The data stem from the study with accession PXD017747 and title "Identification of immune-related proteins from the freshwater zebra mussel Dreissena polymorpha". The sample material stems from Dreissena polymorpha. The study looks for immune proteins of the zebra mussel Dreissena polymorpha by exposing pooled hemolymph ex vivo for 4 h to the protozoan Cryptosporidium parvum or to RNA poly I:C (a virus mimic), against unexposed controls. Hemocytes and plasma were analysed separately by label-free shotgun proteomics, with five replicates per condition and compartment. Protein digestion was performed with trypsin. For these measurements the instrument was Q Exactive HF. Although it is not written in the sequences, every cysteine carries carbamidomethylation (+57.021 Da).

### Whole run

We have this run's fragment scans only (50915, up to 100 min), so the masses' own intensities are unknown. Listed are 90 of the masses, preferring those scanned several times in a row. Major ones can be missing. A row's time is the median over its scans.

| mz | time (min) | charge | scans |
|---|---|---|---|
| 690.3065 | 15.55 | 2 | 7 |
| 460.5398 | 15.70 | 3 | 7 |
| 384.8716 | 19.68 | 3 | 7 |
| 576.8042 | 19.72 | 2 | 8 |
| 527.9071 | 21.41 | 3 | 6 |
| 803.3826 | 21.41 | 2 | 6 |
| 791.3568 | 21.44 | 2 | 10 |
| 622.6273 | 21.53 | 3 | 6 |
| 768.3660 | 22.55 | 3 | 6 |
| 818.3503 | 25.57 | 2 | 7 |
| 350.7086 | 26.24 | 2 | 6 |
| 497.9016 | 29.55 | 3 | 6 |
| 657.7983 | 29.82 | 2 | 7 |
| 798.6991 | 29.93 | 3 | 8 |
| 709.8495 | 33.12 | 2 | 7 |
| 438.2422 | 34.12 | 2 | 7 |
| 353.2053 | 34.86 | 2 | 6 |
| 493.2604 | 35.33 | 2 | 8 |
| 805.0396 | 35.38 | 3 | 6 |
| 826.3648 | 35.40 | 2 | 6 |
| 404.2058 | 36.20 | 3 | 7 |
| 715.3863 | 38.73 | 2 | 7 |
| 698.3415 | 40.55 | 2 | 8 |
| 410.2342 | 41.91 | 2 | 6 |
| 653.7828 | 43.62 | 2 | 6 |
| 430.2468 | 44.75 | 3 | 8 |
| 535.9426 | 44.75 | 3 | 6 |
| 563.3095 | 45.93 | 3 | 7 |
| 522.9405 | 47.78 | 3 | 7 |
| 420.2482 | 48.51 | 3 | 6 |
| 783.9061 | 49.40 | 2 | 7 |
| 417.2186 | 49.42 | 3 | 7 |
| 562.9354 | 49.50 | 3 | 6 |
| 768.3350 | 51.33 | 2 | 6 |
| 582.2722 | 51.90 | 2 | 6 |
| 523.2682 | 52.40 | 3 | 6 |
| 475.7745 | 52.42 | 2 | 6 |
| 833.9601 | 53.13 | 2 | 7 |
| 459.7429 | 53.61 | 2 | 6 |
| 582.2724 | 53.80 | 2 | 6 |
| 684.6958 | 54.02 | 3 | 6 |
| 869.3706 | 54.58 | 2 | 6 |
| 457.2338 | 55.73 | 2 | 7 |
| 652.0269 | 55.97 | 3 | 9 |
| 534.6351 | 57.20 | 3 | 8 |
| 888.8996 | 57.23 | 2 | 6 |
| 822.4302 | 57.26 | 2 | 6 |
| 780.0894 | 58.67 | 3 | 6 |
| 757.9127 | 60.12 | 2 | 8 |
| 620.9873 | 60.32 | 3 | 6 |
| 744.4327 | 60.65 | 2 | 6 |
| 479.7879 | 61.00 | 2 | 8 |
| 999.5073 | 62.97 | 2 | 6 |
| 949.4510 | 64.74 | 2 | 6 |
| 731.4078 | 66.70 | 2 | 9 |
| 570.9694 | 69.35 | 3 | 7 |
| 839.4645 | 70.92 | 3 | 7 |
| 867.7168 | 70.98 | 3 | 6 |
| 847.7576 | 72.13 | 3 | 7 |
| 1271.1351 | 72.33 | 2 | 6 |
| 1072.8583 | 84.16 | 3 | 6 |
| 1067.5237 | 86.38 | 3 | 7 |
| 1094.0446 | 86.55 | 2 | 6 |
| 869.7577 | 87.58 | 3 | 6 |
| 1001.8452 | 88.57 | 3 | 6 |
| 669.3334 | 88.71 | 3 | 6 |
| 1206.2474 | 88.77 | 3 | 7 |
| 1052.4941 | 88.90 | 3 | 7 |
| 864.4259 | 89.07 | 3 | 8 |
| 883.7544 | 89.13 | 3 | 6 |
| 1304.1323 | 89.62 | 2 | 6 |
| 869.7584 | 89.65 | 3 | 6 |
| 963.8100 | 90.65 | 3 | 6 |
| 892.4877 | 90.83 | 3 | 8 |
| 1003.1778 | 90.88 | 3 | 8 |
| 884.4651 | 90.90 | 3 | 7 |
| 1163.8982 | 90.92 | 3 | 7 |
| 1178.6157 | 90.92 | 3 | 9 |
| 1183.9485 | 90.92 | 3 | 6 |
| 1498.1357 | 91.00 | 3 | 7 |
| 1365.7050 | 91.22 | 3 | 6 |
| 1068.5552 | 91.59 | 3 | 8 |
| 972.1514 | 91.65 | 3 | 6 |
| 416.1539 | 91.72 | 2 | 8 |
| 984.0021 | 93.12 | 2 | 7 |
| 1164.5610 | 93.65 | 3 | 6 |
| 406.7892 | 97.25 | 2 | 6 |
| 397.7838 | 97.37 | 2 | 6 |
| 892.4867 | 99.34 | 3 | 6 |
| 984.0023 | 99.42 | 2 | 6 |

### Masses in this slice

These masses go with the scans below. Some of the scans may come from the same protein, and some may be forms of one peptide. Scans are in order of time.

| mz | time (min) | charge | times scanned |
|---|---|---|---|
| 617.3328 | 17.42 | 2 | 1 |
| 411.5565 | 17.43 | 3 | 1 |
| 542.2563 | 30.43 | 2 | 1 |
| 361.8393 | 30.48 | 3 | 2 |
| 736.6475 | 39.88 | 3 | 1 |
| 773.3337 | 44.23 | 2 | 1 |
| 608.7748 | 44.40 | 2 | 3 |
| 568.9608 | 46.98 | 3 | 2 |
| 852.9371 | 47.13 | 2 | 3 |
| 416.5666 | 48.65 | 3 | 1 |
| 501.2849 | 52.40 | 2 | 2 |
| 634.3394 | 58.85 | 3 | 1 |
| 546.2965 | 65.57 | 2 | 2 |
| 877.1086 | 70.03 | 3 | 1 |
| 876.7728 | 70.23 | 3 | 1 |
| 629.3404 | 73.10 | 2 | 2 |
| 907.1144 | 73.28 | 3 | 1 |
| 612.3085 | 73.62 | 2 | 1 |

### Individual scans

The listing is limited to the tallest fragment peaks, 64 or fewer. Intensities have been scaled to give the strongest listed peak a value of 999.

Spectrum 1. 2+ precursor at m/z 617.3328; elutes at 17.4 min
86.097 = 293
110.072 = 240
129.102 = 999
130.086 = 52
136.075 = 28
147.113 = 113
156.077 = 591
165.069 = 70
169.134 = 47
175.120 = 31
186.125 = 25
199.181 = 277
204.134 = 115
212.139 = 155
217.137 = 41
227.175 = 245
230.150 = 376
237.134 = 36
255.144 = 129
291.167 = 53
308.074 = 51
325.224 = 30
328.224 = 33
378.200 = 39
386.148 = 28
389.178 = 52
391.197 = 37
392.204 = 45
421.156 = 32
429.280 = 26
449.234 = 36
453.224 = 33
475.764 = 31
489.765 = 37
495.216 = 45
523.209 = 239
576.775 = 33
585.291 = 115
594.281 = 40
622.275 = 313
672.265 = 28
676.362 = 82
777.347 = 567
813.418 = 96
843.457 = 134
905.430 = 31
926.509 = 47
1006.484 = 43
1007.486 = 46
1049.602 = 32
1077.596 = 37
Interpretation: LLTKPGCAHVH at M+1
Posterior probability: 99%
Protein: lysozyme (DPMN_110550, A0A9D4KC82)
Assigned peaks: [(86.097, "imm(L/I)"), (110.072, "imm(H)"), (156.077, "y1"), (199.181, "a2"), (212.139, "int. TK-H2O"), (227.175, "b2"), (230.150, "int. TK"), (237.134, "y2-H2O"), (255.144, "y2"), (328.224, "b3"), (386.148, "int. PGCA"), (389.178, "y7^2"), (392.204, "y3"), (453.224, "y8^2"), (489.765, "b9^2"), (523.209, "int. PGCAH"), (622.275, "int. PGCAHV"), (777.347, "y7"), (905.430, "y8"), (1006.484, "y9"), (1007.486, "y9 M+1"), (1077.596, "b10")]

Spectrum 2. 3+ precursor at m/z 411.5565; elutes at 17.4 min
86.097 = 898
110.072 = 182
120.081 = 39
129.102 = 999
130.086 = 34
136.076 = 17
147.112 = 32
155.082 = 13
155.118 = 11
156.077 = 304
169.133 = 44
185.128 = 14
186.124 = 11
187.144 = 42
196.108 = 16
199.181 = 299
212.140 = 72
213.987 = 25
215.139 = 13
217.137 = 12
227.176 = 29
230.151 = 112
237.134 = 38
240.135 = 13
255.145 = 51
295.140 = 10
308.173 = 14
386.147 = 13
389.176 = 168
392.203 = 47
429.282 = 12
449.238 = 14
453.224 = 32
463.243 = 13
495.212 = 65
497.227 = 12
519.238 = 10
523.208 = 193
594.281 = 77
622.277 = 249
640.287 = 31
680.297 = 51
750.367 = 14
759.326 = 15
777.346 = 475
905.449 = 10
Interpretation: LLTKPGCAHVH
Posterior probability: 99%
Protein: lysozyme (DPMN_110550, A0A9D4KC82)
Assigned peaks: [(86.097, "imm(L/I)"), (110.072, "imm(H)"), (155.082, "int. PG"), (156.077, "y1"), (187.144, "int. LT-CO"), (199.181, "a2"), (212.140, "int. TK-H2O"), (215.139, "int. LT"), (227.176, "b2"), (230.151, "int. TK"), (237.134, "y2-H2O"), (255.145, "y2"), (308.173, "int. AHV"), (386.147, "int. PGCA"), (389.176, "y7^2"), (392.203, "y3"), (453.224, "y8^2"), (463.243, "y4"), (523.208, "int. PGCAH"), (622.277, "int. PGCAHV"), (680.297, "y6"), (777.346, "y7"), (905.449, "y8")]

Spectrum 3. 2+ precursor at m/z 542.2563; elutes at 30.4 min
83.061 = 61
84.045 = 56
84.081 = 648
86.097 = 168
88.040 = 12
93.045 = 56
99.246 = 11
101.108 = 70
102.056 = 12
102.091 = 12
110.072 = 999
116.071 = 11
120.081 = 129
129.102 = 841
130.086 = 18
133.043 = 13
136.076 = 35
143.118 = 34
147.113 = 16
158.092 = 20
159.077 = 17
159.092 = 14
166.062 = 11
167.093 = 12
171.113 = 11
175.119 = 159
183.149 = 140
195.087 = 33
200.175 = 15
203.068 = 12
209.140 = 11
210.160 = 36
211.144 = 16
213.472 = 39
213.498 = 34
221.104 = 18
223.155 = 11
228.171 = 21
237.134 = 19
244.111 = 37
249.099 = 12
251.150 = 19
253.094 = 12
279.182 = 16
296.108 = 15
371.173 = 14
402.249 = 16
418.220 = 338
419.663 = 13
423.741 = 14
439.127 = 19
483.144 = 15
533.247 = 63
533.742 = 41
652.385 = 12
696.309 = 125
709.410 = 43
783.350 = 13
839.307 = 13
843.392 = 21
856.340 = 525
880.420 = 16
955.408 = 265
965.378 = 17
Interpretation: KVCYDGWR
Posterior probability: 99%
Protein: Short-chain collagen C4 (DPMN_024281, A0A9D4LP99)
Assigned peaks: [(84.081, "imm(K-NH3)"), (88.040, "imm(D)"), (101.108, "a1"), (133.043, "imm(C(cam))"), (136.076, "imm(Y)"), (158.092, "y1-NH3"), (159.092, "imm(W)"), (175.119, "y1"), (200.175, "a2"), (210.160, "b2-H2O"), (211.144, "b2-NH3"), (228.171, "b2"), (371.173, "b3-NH3"), (418.220, "y3"), (439.127, "int. CYD"), (533.247, "y4"), (533.742, "precursor-NH3^2"), (696.309, "y5"), (839.307, "y6-NH3"), (856.340, "y6"), (955.408, "y7")]

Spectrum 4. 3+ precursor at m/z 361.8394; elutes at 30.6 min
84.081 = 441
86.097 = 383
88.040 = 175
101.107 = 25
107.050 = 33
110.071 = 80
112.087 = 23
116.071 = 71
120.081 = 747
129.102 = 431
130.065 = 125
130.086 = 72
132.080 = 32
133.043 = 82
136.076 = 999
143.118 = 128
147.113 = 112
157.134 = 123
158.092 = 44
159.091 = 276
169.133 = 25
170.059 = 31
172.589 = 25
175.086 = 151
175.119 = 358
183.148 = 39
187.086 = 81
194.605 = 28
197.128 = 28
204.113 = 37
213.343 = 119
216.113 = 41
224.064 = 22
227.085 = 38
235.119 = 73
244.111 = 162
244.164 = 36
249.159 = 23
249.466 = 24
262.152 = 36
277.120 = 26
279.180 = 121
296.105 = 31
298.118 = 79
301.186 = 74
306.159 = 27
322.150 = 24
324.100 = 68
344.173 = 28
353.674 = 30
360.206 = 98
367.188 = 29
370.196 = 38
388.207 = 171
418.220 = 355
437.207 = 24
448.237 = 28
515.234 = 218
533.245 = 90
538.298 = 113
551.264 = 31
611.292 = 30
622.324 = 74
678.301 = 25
The same neutral mass as scan 3, at another charge and at about the same time. Shared peaks include that scan's y1, y3 and y4.
Interpretation: KVCYDGWR
Posterior probability: 90%
Protein: Short-chain collagen C4 (DPMN_024281, A0A9D4LP99)
Assigned peaks: [(84.081, "imm(K-NH3)"), (88.040, "imm(D)"), (101.107, "a1"), (112.087, "imm(R-NH3)"), (133.043, "imm(C(cam))"), (136.076, "imm(Y)"), (158.092, "y1-NH3"), (159.091, "imm(W)"), (172.589, "y2-NH3^2"), (175.119, "y1"), (194.605, "b3^2"), (344.173, "y2-NH3"), (360.206, "a3"), (370.196, "b3-H2O"), (388.207, "b3"), (418.220, "y3"), (515.234, "y4-H2O"), (533.245, "y4"), (551.264, "b4"), (678.301, "y5-H2O")]

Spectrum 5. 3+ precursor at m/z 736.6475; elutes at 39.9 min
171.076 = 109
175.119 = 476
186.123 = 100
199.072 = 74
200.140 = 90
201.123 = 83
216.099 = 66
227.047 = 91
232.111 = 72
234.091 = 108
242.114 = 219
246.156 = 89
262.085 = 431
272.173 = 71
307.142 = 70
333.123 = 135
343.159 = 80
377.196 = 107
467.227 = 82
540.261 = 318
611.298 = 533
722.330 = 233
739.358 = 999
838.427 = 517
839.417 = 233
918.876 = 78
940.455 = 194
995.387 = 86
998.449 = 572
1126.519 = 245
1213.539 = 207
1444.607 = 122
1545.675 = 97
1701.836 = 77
Interpretation: TCASDKTCASQCVQAYMAR
Posterior probability: 99%
Protein: lysozyme (DPMN_110550, A0A9D4KC82)
Assigned peaks: [(175.119, "y1"), (216.099, "int. SQ"), (234.091, "a2"), (246.156, "y2"), (262.085, "b2"), (333.123, "b3"), (377.196, "y3"), (540.261, "y4"), (611.298, "y5"), (722.330, "y6-NH3"), (739.358, "y6"), (838.427, "y7"), (995.387, "b9"), (998.449, "y8"), (1126.519, "y9"), (1213.539, "y10"), (1444.607, "y12"), (1545.675, "y13")]

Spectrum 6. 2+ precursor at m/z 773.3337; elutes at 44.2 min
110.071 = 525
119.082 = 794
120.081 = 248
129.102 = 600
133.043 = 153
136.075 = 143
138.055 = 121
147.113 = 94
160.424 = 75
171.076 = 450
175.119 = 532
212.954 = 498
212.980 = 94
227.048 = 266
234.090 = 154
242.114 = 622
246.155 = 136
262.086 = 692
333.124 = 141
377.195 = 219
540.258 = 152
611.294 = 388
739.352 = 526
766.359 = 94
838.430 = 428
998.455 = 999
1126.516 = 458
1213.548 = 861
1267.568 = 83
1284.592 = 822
Relative to scan 5, the neutral mass is about 662.27 Da lighter. The peaks in common include scan 5's y3, y4, y5, y6, y7, y8, y9 and y10.
Interpretation: TCASQCVQAYMAR
Posterior probability: 99%
Protein: lysozyme (DPMN_110550, A0A9D4KC82)
Assigned peaks: [(133.043, "imm(C(cam))"), (136.075, "imm(Y)"), (175.119, "y1"), (234.090, "a2"), (246.155, "y2"), (262.086, "b2"), (333.124, "b3"), (377.195, "y3"), (540.258, "y4"), (611.294, "y5"), (739.352, "y6"), (838.430, "y7"), (998.455, "y8"), (1126.516, "y9"), (1213.548, "y10"), (1267.568, "y11-NH3"), (1284.592, "y11")]

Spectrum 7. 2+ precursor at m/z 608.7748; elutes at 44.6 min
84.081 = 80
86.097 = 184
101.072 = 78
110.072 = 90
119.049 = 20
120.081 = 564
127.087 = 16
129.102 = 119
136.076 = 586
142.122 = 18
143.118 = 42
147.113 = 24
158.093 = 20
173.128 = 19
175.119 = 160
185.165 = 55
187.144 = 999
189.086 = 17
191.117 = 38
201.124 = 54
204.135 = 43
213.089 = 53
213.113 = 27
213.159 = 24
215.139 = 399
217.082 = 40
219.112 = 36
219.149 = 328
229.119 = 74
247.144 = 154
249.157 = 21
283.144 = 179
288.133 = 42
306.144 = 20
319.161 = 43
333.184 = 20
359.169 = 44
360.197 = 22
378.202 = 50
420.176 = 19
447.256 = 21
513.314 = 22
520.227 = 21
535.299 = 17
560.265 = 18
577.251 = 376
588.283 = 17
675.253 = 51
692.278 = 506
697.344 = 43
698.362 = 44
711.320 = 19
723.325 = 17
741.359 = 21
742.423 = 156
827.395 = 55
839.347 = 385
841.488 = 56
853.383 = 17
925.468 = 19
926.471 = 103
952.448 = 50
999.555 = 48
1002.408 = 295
Interpretation: no confident match

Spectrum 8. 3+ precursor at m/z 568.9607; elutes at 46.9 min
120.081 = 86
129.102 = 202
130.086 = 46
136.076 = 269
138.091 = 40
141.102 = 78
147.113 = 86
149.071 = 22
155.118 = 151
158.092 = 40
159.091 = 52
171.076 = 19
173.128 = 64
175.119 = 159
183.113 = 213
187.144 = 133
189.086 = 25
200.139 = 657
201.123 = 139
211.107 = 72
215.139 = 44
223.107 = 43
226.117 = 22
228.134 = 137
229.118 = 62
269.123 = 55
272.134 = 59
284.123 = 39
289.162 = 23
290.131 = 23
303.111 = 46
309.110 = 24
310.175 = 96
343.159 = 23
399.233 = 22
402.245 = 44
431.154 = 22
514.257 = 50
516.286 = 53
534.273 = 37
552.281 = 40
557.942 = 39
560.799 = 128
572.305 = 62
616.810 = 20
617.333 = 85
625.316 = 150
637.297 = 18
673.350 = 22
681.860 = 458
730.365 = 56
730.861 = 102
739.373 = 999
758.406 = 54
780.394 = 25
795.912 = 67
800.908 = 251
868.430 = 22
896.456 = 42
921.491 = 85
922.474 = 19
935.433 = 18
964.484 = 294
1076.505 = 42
Interpretation: NLDIERPSYTNLNR
Posterior probability: 99%
Protein: Tubulin alpha chain (DPMN_058801, A0A9D4C2S2)
Assigned peaks: [(136.076, "imm(Y)"), (158.092, "y1-NH3"), (175.119, "y1"), (200.139, "a2"), (201.123, "int. LD-CO"), (211.107, "b2-NH3"), (228.134, "b2"), (229.118, "int. LD"), (272.134, "y2-NH3"), (289.162, "y2"), (343.159, "b3"), (399.233, "int. IER"), (402.245, "y3"), (514.257, "int. DIER"), (516.286, "y4"), (552.281, "y9-NH3^2"), (560.799, "y9^2"), (616.810, "y10-NH3^2"), (617.333, "y5"), (625.316, "y10^2"), (673.350, "y11-NH3^2"), (681.860, "y11^2"), (730.365, "y12-H2O^2"), (730.861, "y12-NH3^2"), (739.373, "y12^2"), (780.394, "y6"), (795.912, "y13^2"), (964.484, "y8")]

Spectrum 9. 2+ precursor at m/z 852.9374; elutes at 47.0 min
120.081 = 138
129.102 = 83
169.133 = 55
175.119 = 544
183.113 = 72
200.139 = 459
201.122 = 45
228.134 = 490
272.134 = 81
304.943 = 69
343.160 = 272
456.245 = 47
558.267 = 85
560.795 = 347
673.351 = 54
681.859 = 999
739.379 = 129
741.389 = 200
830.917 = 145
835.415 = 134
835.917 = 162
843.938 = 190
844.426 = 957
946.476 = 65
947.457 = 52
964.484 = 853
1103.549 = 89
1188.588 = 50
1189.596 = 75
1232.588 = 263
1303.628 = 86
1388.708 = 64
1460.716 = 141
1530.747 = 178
Same neutral mass as scan 8, at another charge and at about the same time. The peaks in common include scan 8's b2, b3, y1, y8, y9^2, y11^2 and y12^2.
Interpretation: NLDIERPSYTNLNR
Posterior probability: 99%
Protein: Tubulin alpha chain (DPMN_058801, A0A9D4C2S2)
Assigned peaks: [(175.119, "y1"), (200.139, "a2"), (228.134, "b2"), (272.134, "y2-NH3"), (343.160, "b3"), (456.245, "b4"), (560.795, "y9^2"), (673.351, "y11-NH3^2"), (681.859, "y11^2"), (739.379, "y12^2"), (741.389, "b6"), (843.938, "precursor-H2O^2"), (844.426, "precursor-NH3^2"), (946.476, "y8-H2O"), (947.457, "y8-NH3"), (964.484, "y8"), (1103.549, "y9-NH3"), (1303.628, "b11"), (1460.716, "y12-NH3"), (1530.747, "b13")]

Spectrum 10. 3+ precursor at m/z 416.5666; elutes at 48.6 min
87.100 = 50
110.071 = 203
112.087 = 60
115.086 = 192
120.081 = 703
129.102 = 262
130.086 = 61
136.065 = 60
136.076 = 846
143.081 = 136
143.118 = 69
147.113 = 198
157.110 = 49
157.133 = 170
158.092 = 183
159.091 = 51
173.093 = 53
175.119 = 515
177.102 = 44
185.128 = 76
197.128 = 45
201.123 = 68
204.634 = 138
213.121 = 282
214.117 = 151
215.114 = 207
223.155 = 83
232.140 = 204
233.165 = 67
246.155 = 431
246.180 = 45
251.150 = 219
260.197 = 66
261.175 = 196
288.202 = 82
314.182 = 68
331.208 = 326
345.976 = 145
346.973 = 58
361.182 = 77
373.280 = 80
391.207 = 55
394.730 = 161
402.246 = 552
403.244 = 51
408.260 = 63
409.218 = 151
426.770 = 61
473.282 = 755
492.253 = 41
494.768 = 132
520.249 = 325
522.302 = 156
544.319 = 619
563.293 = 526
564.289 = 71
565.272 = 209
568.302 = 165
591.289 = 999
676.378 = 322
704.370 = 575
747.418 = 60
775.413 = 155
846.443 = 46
Interpretation: RDTFALAAAVGR
Posterior probability: 99%
Protein: Cytosol aminopeptidase domain-containing protein (DPMN_170265, A0A9D4DXI0)
Assigned peaks: [(112.087, "imm(R-NH3)"), (115.086, "int. AA-CO"), (120.081, "imm(F)"), (143.081, "int. AA"), (157.133, "int. AL-CO"), (158.092, "y1-NH3"), (175.119, "y1"), (185.128, "int. AL"), (214.117, "int. AAA"), (215.114, "y2-NH3"), (232.140, "y2"), (314.182, "y3-NH3"), (331.208, "y3"), (402.246, "y4"), (473.282, "y5"), (492.253, "a4"), (520.249, "b4"), (544.319, "y6"), (563.293, "a5"), (591.289, "b5"), (676.378, "a6"), (704.370, "b6"), (747.418, "a7"), (775.413, "b7"), (846.443, "b8")]

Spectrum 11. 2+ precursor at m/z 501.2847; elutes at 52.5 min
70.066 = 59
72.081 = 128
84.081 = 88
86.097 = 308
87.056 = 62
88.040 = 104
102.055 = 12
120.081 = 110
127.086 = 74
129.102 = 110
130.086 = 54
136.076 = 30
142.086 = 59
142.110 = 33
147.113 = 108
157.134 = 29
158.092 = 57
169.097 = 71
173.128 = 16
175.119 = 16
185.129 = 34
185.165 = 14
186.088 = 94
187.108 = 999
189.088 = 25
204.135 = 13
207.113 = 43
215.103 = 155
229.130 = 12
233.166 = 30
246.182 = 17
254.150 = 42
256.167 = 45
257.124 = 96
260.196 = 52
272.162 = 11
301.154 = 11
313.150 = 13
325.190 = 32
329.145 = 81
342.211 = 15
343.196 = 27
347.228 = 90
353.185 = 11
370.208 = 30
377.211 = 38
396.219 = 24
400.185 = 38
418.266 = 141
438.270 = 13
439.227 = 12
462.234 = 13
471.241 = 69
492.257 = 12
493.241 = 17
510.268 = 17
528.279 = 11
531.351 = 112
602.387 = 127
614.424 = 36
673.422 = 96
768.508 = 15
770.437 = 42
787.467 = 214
Interpretation: DVNAAIASIK
Posterior probability: 99%
Protein: Tubulin alpha chain (DPMN_058801, A0A9D4C2S2)
Assigned peaks: [(72.081, "imm(V)"), (84.081, "imm(K-NH3)"), (86.097, "imm(L/I)"), (87.056, "imm(N)"), (88.040, "a1"), (129.102, "y1-H2O"), (130.086, "y1-NH3"), (147.113, "y1"), (157.134, "int. AI-CO"), (158.092, "int. NA-CO"), (185.129, "int. AI"), (186.088, "int. NA"), (187.108, "a2"), (215.103, "b2"), (254.150, "int. IAS-H2O"), (256.167, "int. AAI"), (257.124, "int. NAA"), (260.196, "y2"), (272.162, "int. IAS"), (301.154, "a3"), (329.145, "b3"), (343.196, "int. AIAS"), (347.228, "y3"), (370.208, "int. NAAI"), (400.185, "b4"), (418.266, "y4"), (531.351, "y5"), (602.387, "y6"), (673.422, "y7"), (770.437, "y8-NH3"), (787.467, "y8")]

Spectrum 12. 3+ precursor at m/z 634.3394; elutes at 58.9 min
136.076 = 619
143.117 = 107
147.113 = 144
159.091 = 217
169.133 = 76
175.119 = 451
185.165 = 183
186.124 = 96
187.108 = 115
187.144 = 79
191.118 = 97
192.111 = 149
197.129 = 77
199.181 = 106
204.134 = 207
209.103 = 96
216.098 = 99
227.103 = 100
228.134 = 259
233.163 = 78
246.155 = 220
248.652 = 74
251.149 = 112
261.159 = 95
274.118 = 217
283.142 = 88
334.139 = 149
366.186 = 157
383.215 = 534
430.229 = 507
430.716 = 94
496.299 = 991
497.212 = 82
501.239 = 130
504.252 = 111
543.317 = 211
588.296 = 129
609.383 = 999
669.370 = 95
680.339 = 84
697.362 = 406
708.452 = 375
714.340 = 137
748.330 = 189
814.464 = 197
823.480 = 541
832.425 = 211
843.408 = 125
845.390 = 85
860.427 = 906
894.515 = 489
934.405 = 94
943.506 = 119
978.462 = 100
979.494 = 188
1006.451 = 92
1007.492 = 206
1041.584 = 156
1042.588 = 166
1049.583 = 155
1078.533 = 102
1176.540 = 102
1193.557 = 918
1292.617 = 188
Interpretation: NTERPVYFADVIIHAR
Posterior probability: 99%
Protein: Uncharacterized protein (DPMN_010547, A0A9D4N1Q0)
Assigned peaks: [(136.076, "imm(Y)"), (169.133, "int. PV-CO"), (175.119, "y1"), (192.111, "y3^2"), (197.129, "int. PV"), (209.103, "int. HA"), (216.098, "b2"), (246.155, "y2"), (248.652, "y4^2"), (251.149, "int. IH"), (334.139, "int. FAD"), (366.186, "y3-NH3"), (383.215, "y3"), (430.716, "b7^2"), (496.299, "y4"), (501.239, "b4"), (504.252, "b8^2"), (609.383, "y5"), (669.370, "a6"), (680.339, "b6-NH3"), (697.362, "b6"), (708.452, "y6"), (823.480, "y7"), (832.425, "a7"), (860.427, "b7"), (894.515, "y8"), (979.494, "a8"), (1007.492, "b8"), (1041.584, "y9"), (1042.588, "y9 M+1"), (1078.533, "b9"), (1176.540, "b10-NH3"), (1193.557, "b10"), (1292.617, "b11")]

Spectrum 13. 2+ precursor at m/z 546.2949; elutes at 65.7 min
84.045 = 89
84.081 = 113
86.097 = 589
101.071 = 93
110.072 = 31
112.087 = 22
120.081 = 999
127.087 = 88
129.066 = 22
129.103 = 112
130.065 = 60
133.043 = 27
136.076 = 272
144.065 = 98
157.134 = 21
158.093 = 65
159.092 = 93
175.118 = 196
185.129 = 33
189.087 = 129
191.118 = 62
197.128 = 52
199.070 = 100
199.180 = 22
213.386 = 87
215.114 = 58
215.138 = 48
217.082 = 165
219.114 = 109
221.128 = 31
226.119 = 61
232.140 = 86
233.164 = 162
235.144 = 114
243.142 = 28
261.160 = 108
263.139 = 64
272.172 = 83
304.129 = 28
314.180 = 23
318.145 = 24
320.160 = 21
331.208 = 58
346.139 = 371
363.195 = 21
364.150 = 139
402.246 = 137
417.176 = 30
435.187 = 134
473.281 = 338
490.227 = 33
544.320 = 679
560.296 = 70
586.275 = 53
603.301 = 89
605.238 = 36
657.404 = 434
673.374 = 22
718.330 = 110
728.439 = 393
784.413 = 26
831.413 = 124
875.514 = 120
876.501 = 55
Compared with scan 10, the neutral mass is about 156.10 Da lighter. Recurring here: that scan's y1, y2, y3, y4, y5 and y6. Moved by the same mass: that scan's b4 to 364.150 (b3 here), b5 to 435.187 (b4 here).
Interpretation: DTFALAAAVGR
Posterior probability: 99%
Protein: Cytosol aminopeptidase domain-containing protein (DPMN_170265, A0A9D4DXI0)
Assigned peaks: [(86.097, "imm(L/I)"), (112.087, "imm(R-NH3)"), (120.081, "imm(F)"), (157.134, "int. AL-CO"), (158.093, "y1-NH3"), (175.118, "y1"), (185.129, "int. AL"), (189.087, "a2"), (191.118, "int. FA-CO"), (199.070, "b2-H2O"), (215.114, "y2-NH3"), (217.082, "b2"), (219.114, "int. FA"), (232.140, "y2"), (314.180, "y3-NH3"), (320.160, "int. TFA"), (331.208, "y3"), (346.139, "b3-H2O"), (364.150, "b3"), (402.246, "y4"), (417.176, "b4-H2O"), (435.187, "b4"), (473.281, "y5"), (544.320, "y6"), (657.404, "y7"), (728.439, "y8"), (875.514, "y9")]

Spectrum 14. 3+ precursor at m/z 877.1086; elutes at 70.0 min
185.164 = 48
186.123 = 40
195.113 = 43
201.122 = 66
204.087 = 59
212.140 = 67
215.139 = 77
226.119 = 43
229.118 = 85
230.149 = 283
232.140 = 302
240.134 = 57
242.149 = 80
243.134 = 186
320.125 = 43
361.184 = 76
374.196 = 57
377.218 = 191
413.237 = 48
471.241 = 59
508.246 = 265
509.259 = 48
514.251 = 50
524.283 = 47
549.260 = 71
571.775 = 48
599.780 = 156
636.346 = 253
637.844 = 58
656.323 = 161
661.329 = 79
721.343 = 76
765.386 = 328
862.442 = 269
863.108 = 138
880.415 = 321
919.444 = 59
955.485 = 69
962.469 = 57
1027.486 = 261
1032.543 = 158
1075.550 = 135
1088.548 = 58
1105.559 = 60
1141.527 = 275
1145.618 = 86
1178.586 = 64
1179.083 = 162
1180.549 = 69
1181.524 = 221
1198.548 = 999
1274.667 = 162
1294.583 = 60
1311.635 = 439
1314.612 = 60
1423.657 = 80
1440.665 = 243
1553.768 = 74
Interpretation: unknown

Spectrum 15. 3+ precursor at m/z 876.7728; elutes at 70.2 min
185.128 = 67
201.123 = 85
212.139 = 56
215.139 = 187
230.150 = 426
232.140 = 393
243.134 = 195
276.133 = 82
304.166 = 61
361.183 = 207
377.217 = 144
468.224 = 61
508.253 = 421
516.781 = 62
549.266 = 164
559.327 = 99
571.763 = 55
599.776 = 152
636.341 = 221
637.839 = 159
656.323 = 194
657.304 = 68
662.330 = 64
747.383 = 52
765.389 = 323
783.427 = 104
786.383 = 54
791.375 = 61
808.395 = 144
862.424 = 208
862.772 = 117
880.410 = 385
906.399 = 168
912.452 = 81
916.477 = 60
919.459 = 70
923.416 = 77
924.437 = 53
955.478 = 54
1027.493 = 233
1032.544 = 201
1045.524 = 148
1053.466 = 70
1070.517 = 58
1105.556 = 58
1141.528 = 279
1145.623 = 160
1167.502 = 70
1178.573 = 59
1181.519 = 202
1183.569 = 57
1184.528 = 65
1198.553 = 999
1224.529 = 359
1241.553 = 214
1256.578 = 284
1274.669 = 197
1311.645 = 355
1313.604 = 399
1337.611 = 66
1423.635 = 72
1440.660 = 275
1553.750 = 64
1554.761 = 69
Interpretation: not identified

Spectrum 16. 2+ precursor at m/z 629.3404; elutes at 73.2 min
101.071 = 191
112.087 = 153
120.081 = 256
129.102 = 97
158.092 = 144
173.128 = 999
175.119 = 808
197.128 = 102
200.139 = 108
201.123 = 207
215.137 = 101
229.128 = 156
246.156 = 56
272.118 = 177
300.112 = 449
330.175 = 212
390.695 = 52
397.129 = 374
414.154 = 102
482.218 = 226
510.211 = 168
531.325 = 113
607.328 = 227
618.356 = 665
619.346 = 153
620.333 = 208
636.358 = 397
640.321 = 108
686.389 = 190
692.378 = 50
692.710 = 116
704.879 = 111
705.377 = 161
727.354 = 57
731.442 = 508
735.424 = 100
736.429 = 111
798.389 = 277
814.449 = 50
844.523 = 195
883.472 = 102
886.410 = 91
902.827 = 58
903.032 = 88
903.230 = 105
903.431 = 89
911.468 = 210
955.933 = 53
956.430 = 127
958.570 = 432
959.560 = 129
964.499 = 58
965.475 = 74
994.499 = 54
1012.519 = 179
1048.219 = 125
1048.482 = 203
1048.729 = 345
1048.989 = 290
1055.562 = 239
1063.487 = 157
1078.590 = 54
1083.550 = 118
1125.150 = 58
Interpretation: unknown

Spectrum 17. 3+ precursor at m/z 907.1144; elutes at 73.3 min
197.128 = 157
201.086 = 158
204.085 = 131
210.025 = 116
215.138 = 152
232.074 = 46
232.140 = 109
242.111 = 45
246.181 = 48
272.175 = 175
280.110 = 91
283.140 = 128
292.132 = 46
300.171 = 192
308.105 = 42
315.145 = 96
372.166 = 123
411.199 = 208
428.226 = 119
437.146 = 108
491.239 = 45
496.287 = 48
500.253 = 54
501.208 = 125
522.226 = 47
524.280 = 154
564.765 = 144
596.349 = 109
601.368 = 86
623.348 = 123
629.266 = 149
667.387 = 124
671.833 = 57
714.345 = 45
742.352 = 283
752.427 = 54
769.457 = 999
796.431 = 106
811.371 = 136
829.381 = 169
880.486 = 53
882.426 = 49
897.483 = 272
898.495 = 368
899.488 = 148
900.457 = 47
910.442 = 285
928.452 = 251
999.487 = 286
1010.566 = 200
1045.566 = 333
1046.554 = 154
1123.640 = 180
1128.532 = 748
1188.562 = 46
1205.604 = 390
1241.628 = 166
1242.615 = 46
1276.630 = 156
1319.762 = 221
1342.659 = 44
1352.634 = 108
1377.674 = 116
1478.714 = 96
Interpretation: AYHEQLSVAEITTACFEPANQLVK
Posterior probability: 99%
Protein: Tubulin alpha chain (DPMN_058801, A0A9D4C2S2)
Assigned peaks: [(197.128, "int. IT-H2O"), (201.086, "int. AE"), (215.138, "int. IT"), (232.074, "int. AC"), (246.181, "y2"), (280.110, "int. CF-CO"), (283.140, "int. PAN"), (308.105, "int. CF"), (372.166, "b3"), (411.199, "int. PANQ"), (437.146, "int. CFE"), (491.239, "b9-H2O^2"), (500.253, "b9^2"), (501.208, "b4"), (524.280, "int. PANQL"), (564.765, "b10^2"), (601.368, "y5"), (623.348, "int. PANQLV"), (629.266, "b5"), (671.833, "b12^2"), (742.352, "b6"), (752.427, "y7-NH3"), (769.457, "y7"), (811.371, "b7-H2O"), (829.381, "b7"), (880.486, "y8-H2O"), (898.495, "y8"), (900.457, "a8"), (910.442, "b8-H2O"), (928.452, "b8"), (999.487, "b9"), (1045.566, "y9"), (1128.532, "b10"), (1188.562, "y10-NH3"), (1205.604, "y10"), (1241.628, "b11"), (1276.630, "y11"), (1342.659, "b12"), (1377.674, "y12"), (1478.714, "y13")]

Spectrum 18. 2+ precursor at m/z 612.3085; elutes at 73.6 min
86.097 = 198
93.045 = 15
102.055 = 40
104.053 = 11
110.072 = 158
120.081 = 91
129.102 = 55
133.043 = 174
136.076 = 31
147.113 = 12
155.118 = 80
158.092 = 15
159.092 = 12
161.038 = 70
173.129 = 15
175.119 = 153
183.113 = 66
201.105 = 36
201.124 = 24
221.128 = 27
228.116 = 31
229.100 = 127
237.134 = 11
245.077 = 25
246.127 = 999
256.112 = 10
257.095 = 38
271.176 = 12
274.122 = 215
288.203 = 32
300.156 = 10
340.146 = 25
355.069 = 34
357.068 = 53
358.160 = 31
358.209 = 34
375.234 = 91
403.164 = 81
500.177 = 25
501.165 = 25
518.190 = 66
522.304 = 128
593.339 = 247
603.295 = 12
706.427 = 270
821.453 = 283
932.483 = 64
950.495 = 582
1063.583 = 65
Interpretation: CLEDLAFSIR
Posterior probability: 99%
Protein: Cytosol aminopeptidase domain-containing protein (DPMN_170265, A0A9D4DXI0)
Assigned peaks: [(86.097, "imm(L/I)"), (102.055, "imm(E)"), (120.081, "imm(F)"), (133.043, "a1"), (158.092, "y1-NH3"), (173.129, "int. SI-CO"), (175.119, "y1"), (183.113, "int. SI-H2O"), (201.124, "int. SI"), (245.077, "int. ED"), (246.127, "a2"), (256.112, "b2-H2O"), (271.176, "y2-NH3"), (274.122, "b2"), (288.203, "y2"), (300.156, "int. DLA"), (358.160, "int. LED"), (358.209, "y3-NH3"), (375.234, "y3"), (403.164, "b3"), (500.177, "b4-H2O"), (518.190, "b4"), (522.304, "y4"), (593.339, "y5"), (706.427, "y6"), (821.453, "y7"), (932.483, "y8-H2O"), (950.495, "y8"), (1063.583, "y9")]

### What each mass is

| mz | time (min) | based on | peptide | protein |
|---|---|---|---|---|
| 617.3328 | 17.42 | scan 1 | LLTKPGCAHVH at M+1 | lysozyme (A0A9D4KC82) |
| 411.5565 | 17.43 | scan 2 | LLTKPGCAHVH | lysozyme (A0A9D4KC82) |
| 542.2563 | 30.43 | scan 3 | KVCYDGWR | Short-chain collagen C4 (A0A9D4LP99) |
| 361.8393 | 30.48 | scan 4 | KVCYDGWR | Short-chain collagen C4 (A0A9D4LP99) |
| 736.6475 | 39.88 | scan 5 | TCASDKTCASQCVQAYMAR | lysozyme (A0A9D4KC82) |
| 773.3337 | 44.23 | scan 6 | TCASQCVQAYMAR | lysozyme (A0A9D4KC82) |
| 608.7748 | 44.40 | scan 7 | not assigned | - |
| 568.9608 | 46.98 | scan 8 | NLDIERPSYTNLNR | Tubulin alpha chain (A0A9D4C2S2) |
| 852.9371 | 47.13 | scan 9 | NLDIERPSYTNLNR | Tubulin alpha chain (A0A9D4C2S2) |
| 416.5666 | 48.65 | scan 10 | RDTFALAAAVGR | Cytosol aminopeptidase domain-containing protein (A0A9D4DXI0) |
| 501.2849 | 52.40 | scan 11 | DVNAAIASIK | Tubulin alpha chain (A0A9D4C2S2) |
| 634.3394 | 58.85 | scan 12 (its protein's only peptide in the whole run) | NTERPVYFADVIIHAR | Uncharacterized protein (A0A9D4N1Q0) (rests on one peptide) |
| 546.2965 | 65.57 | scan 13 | DTFALAAAVGR | Cytosol aminopeptidase domain-containing protein (A0A9D4DXI0) |
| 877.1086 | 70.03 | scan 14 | not assigned | - |
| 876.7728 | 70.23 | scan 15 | not assigned | - |
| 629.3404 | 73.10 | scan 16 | not assigned | - |
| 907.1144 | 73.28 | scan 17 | AYHEQLSVAEITTACFEPANQLVK | Tubulin alpha chain (A0A9D4C2S2) |
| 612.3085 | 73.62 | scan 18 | CLEDLAFSIR | Cytosol aminopeptidase domain-containing protein (A0A9D4DXI0) |

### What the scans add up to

- Scans 1, 2, 5 and 6: 3 peptides of lysozyme (DPMN_110550, A0A9D4KC82). These scans cover residues 94-112 and 149-159 of its 159 residues.
- Scans 8, 9, 11 and 17: 3 peptides of Tubulin alpha chain (DPMN_058801, A0A9D4C2S2). These scans cover residues 216-229, 281-304 and 327-336 of its 451 residues.
- Scans 10, 13 and 18: 3 peptides of Cytosol aminopeptidase domain-containing protein (DPMN_170265, A0A9D4DXI0). These scans cover residues 116-127 and 166-175 of its 503 residues.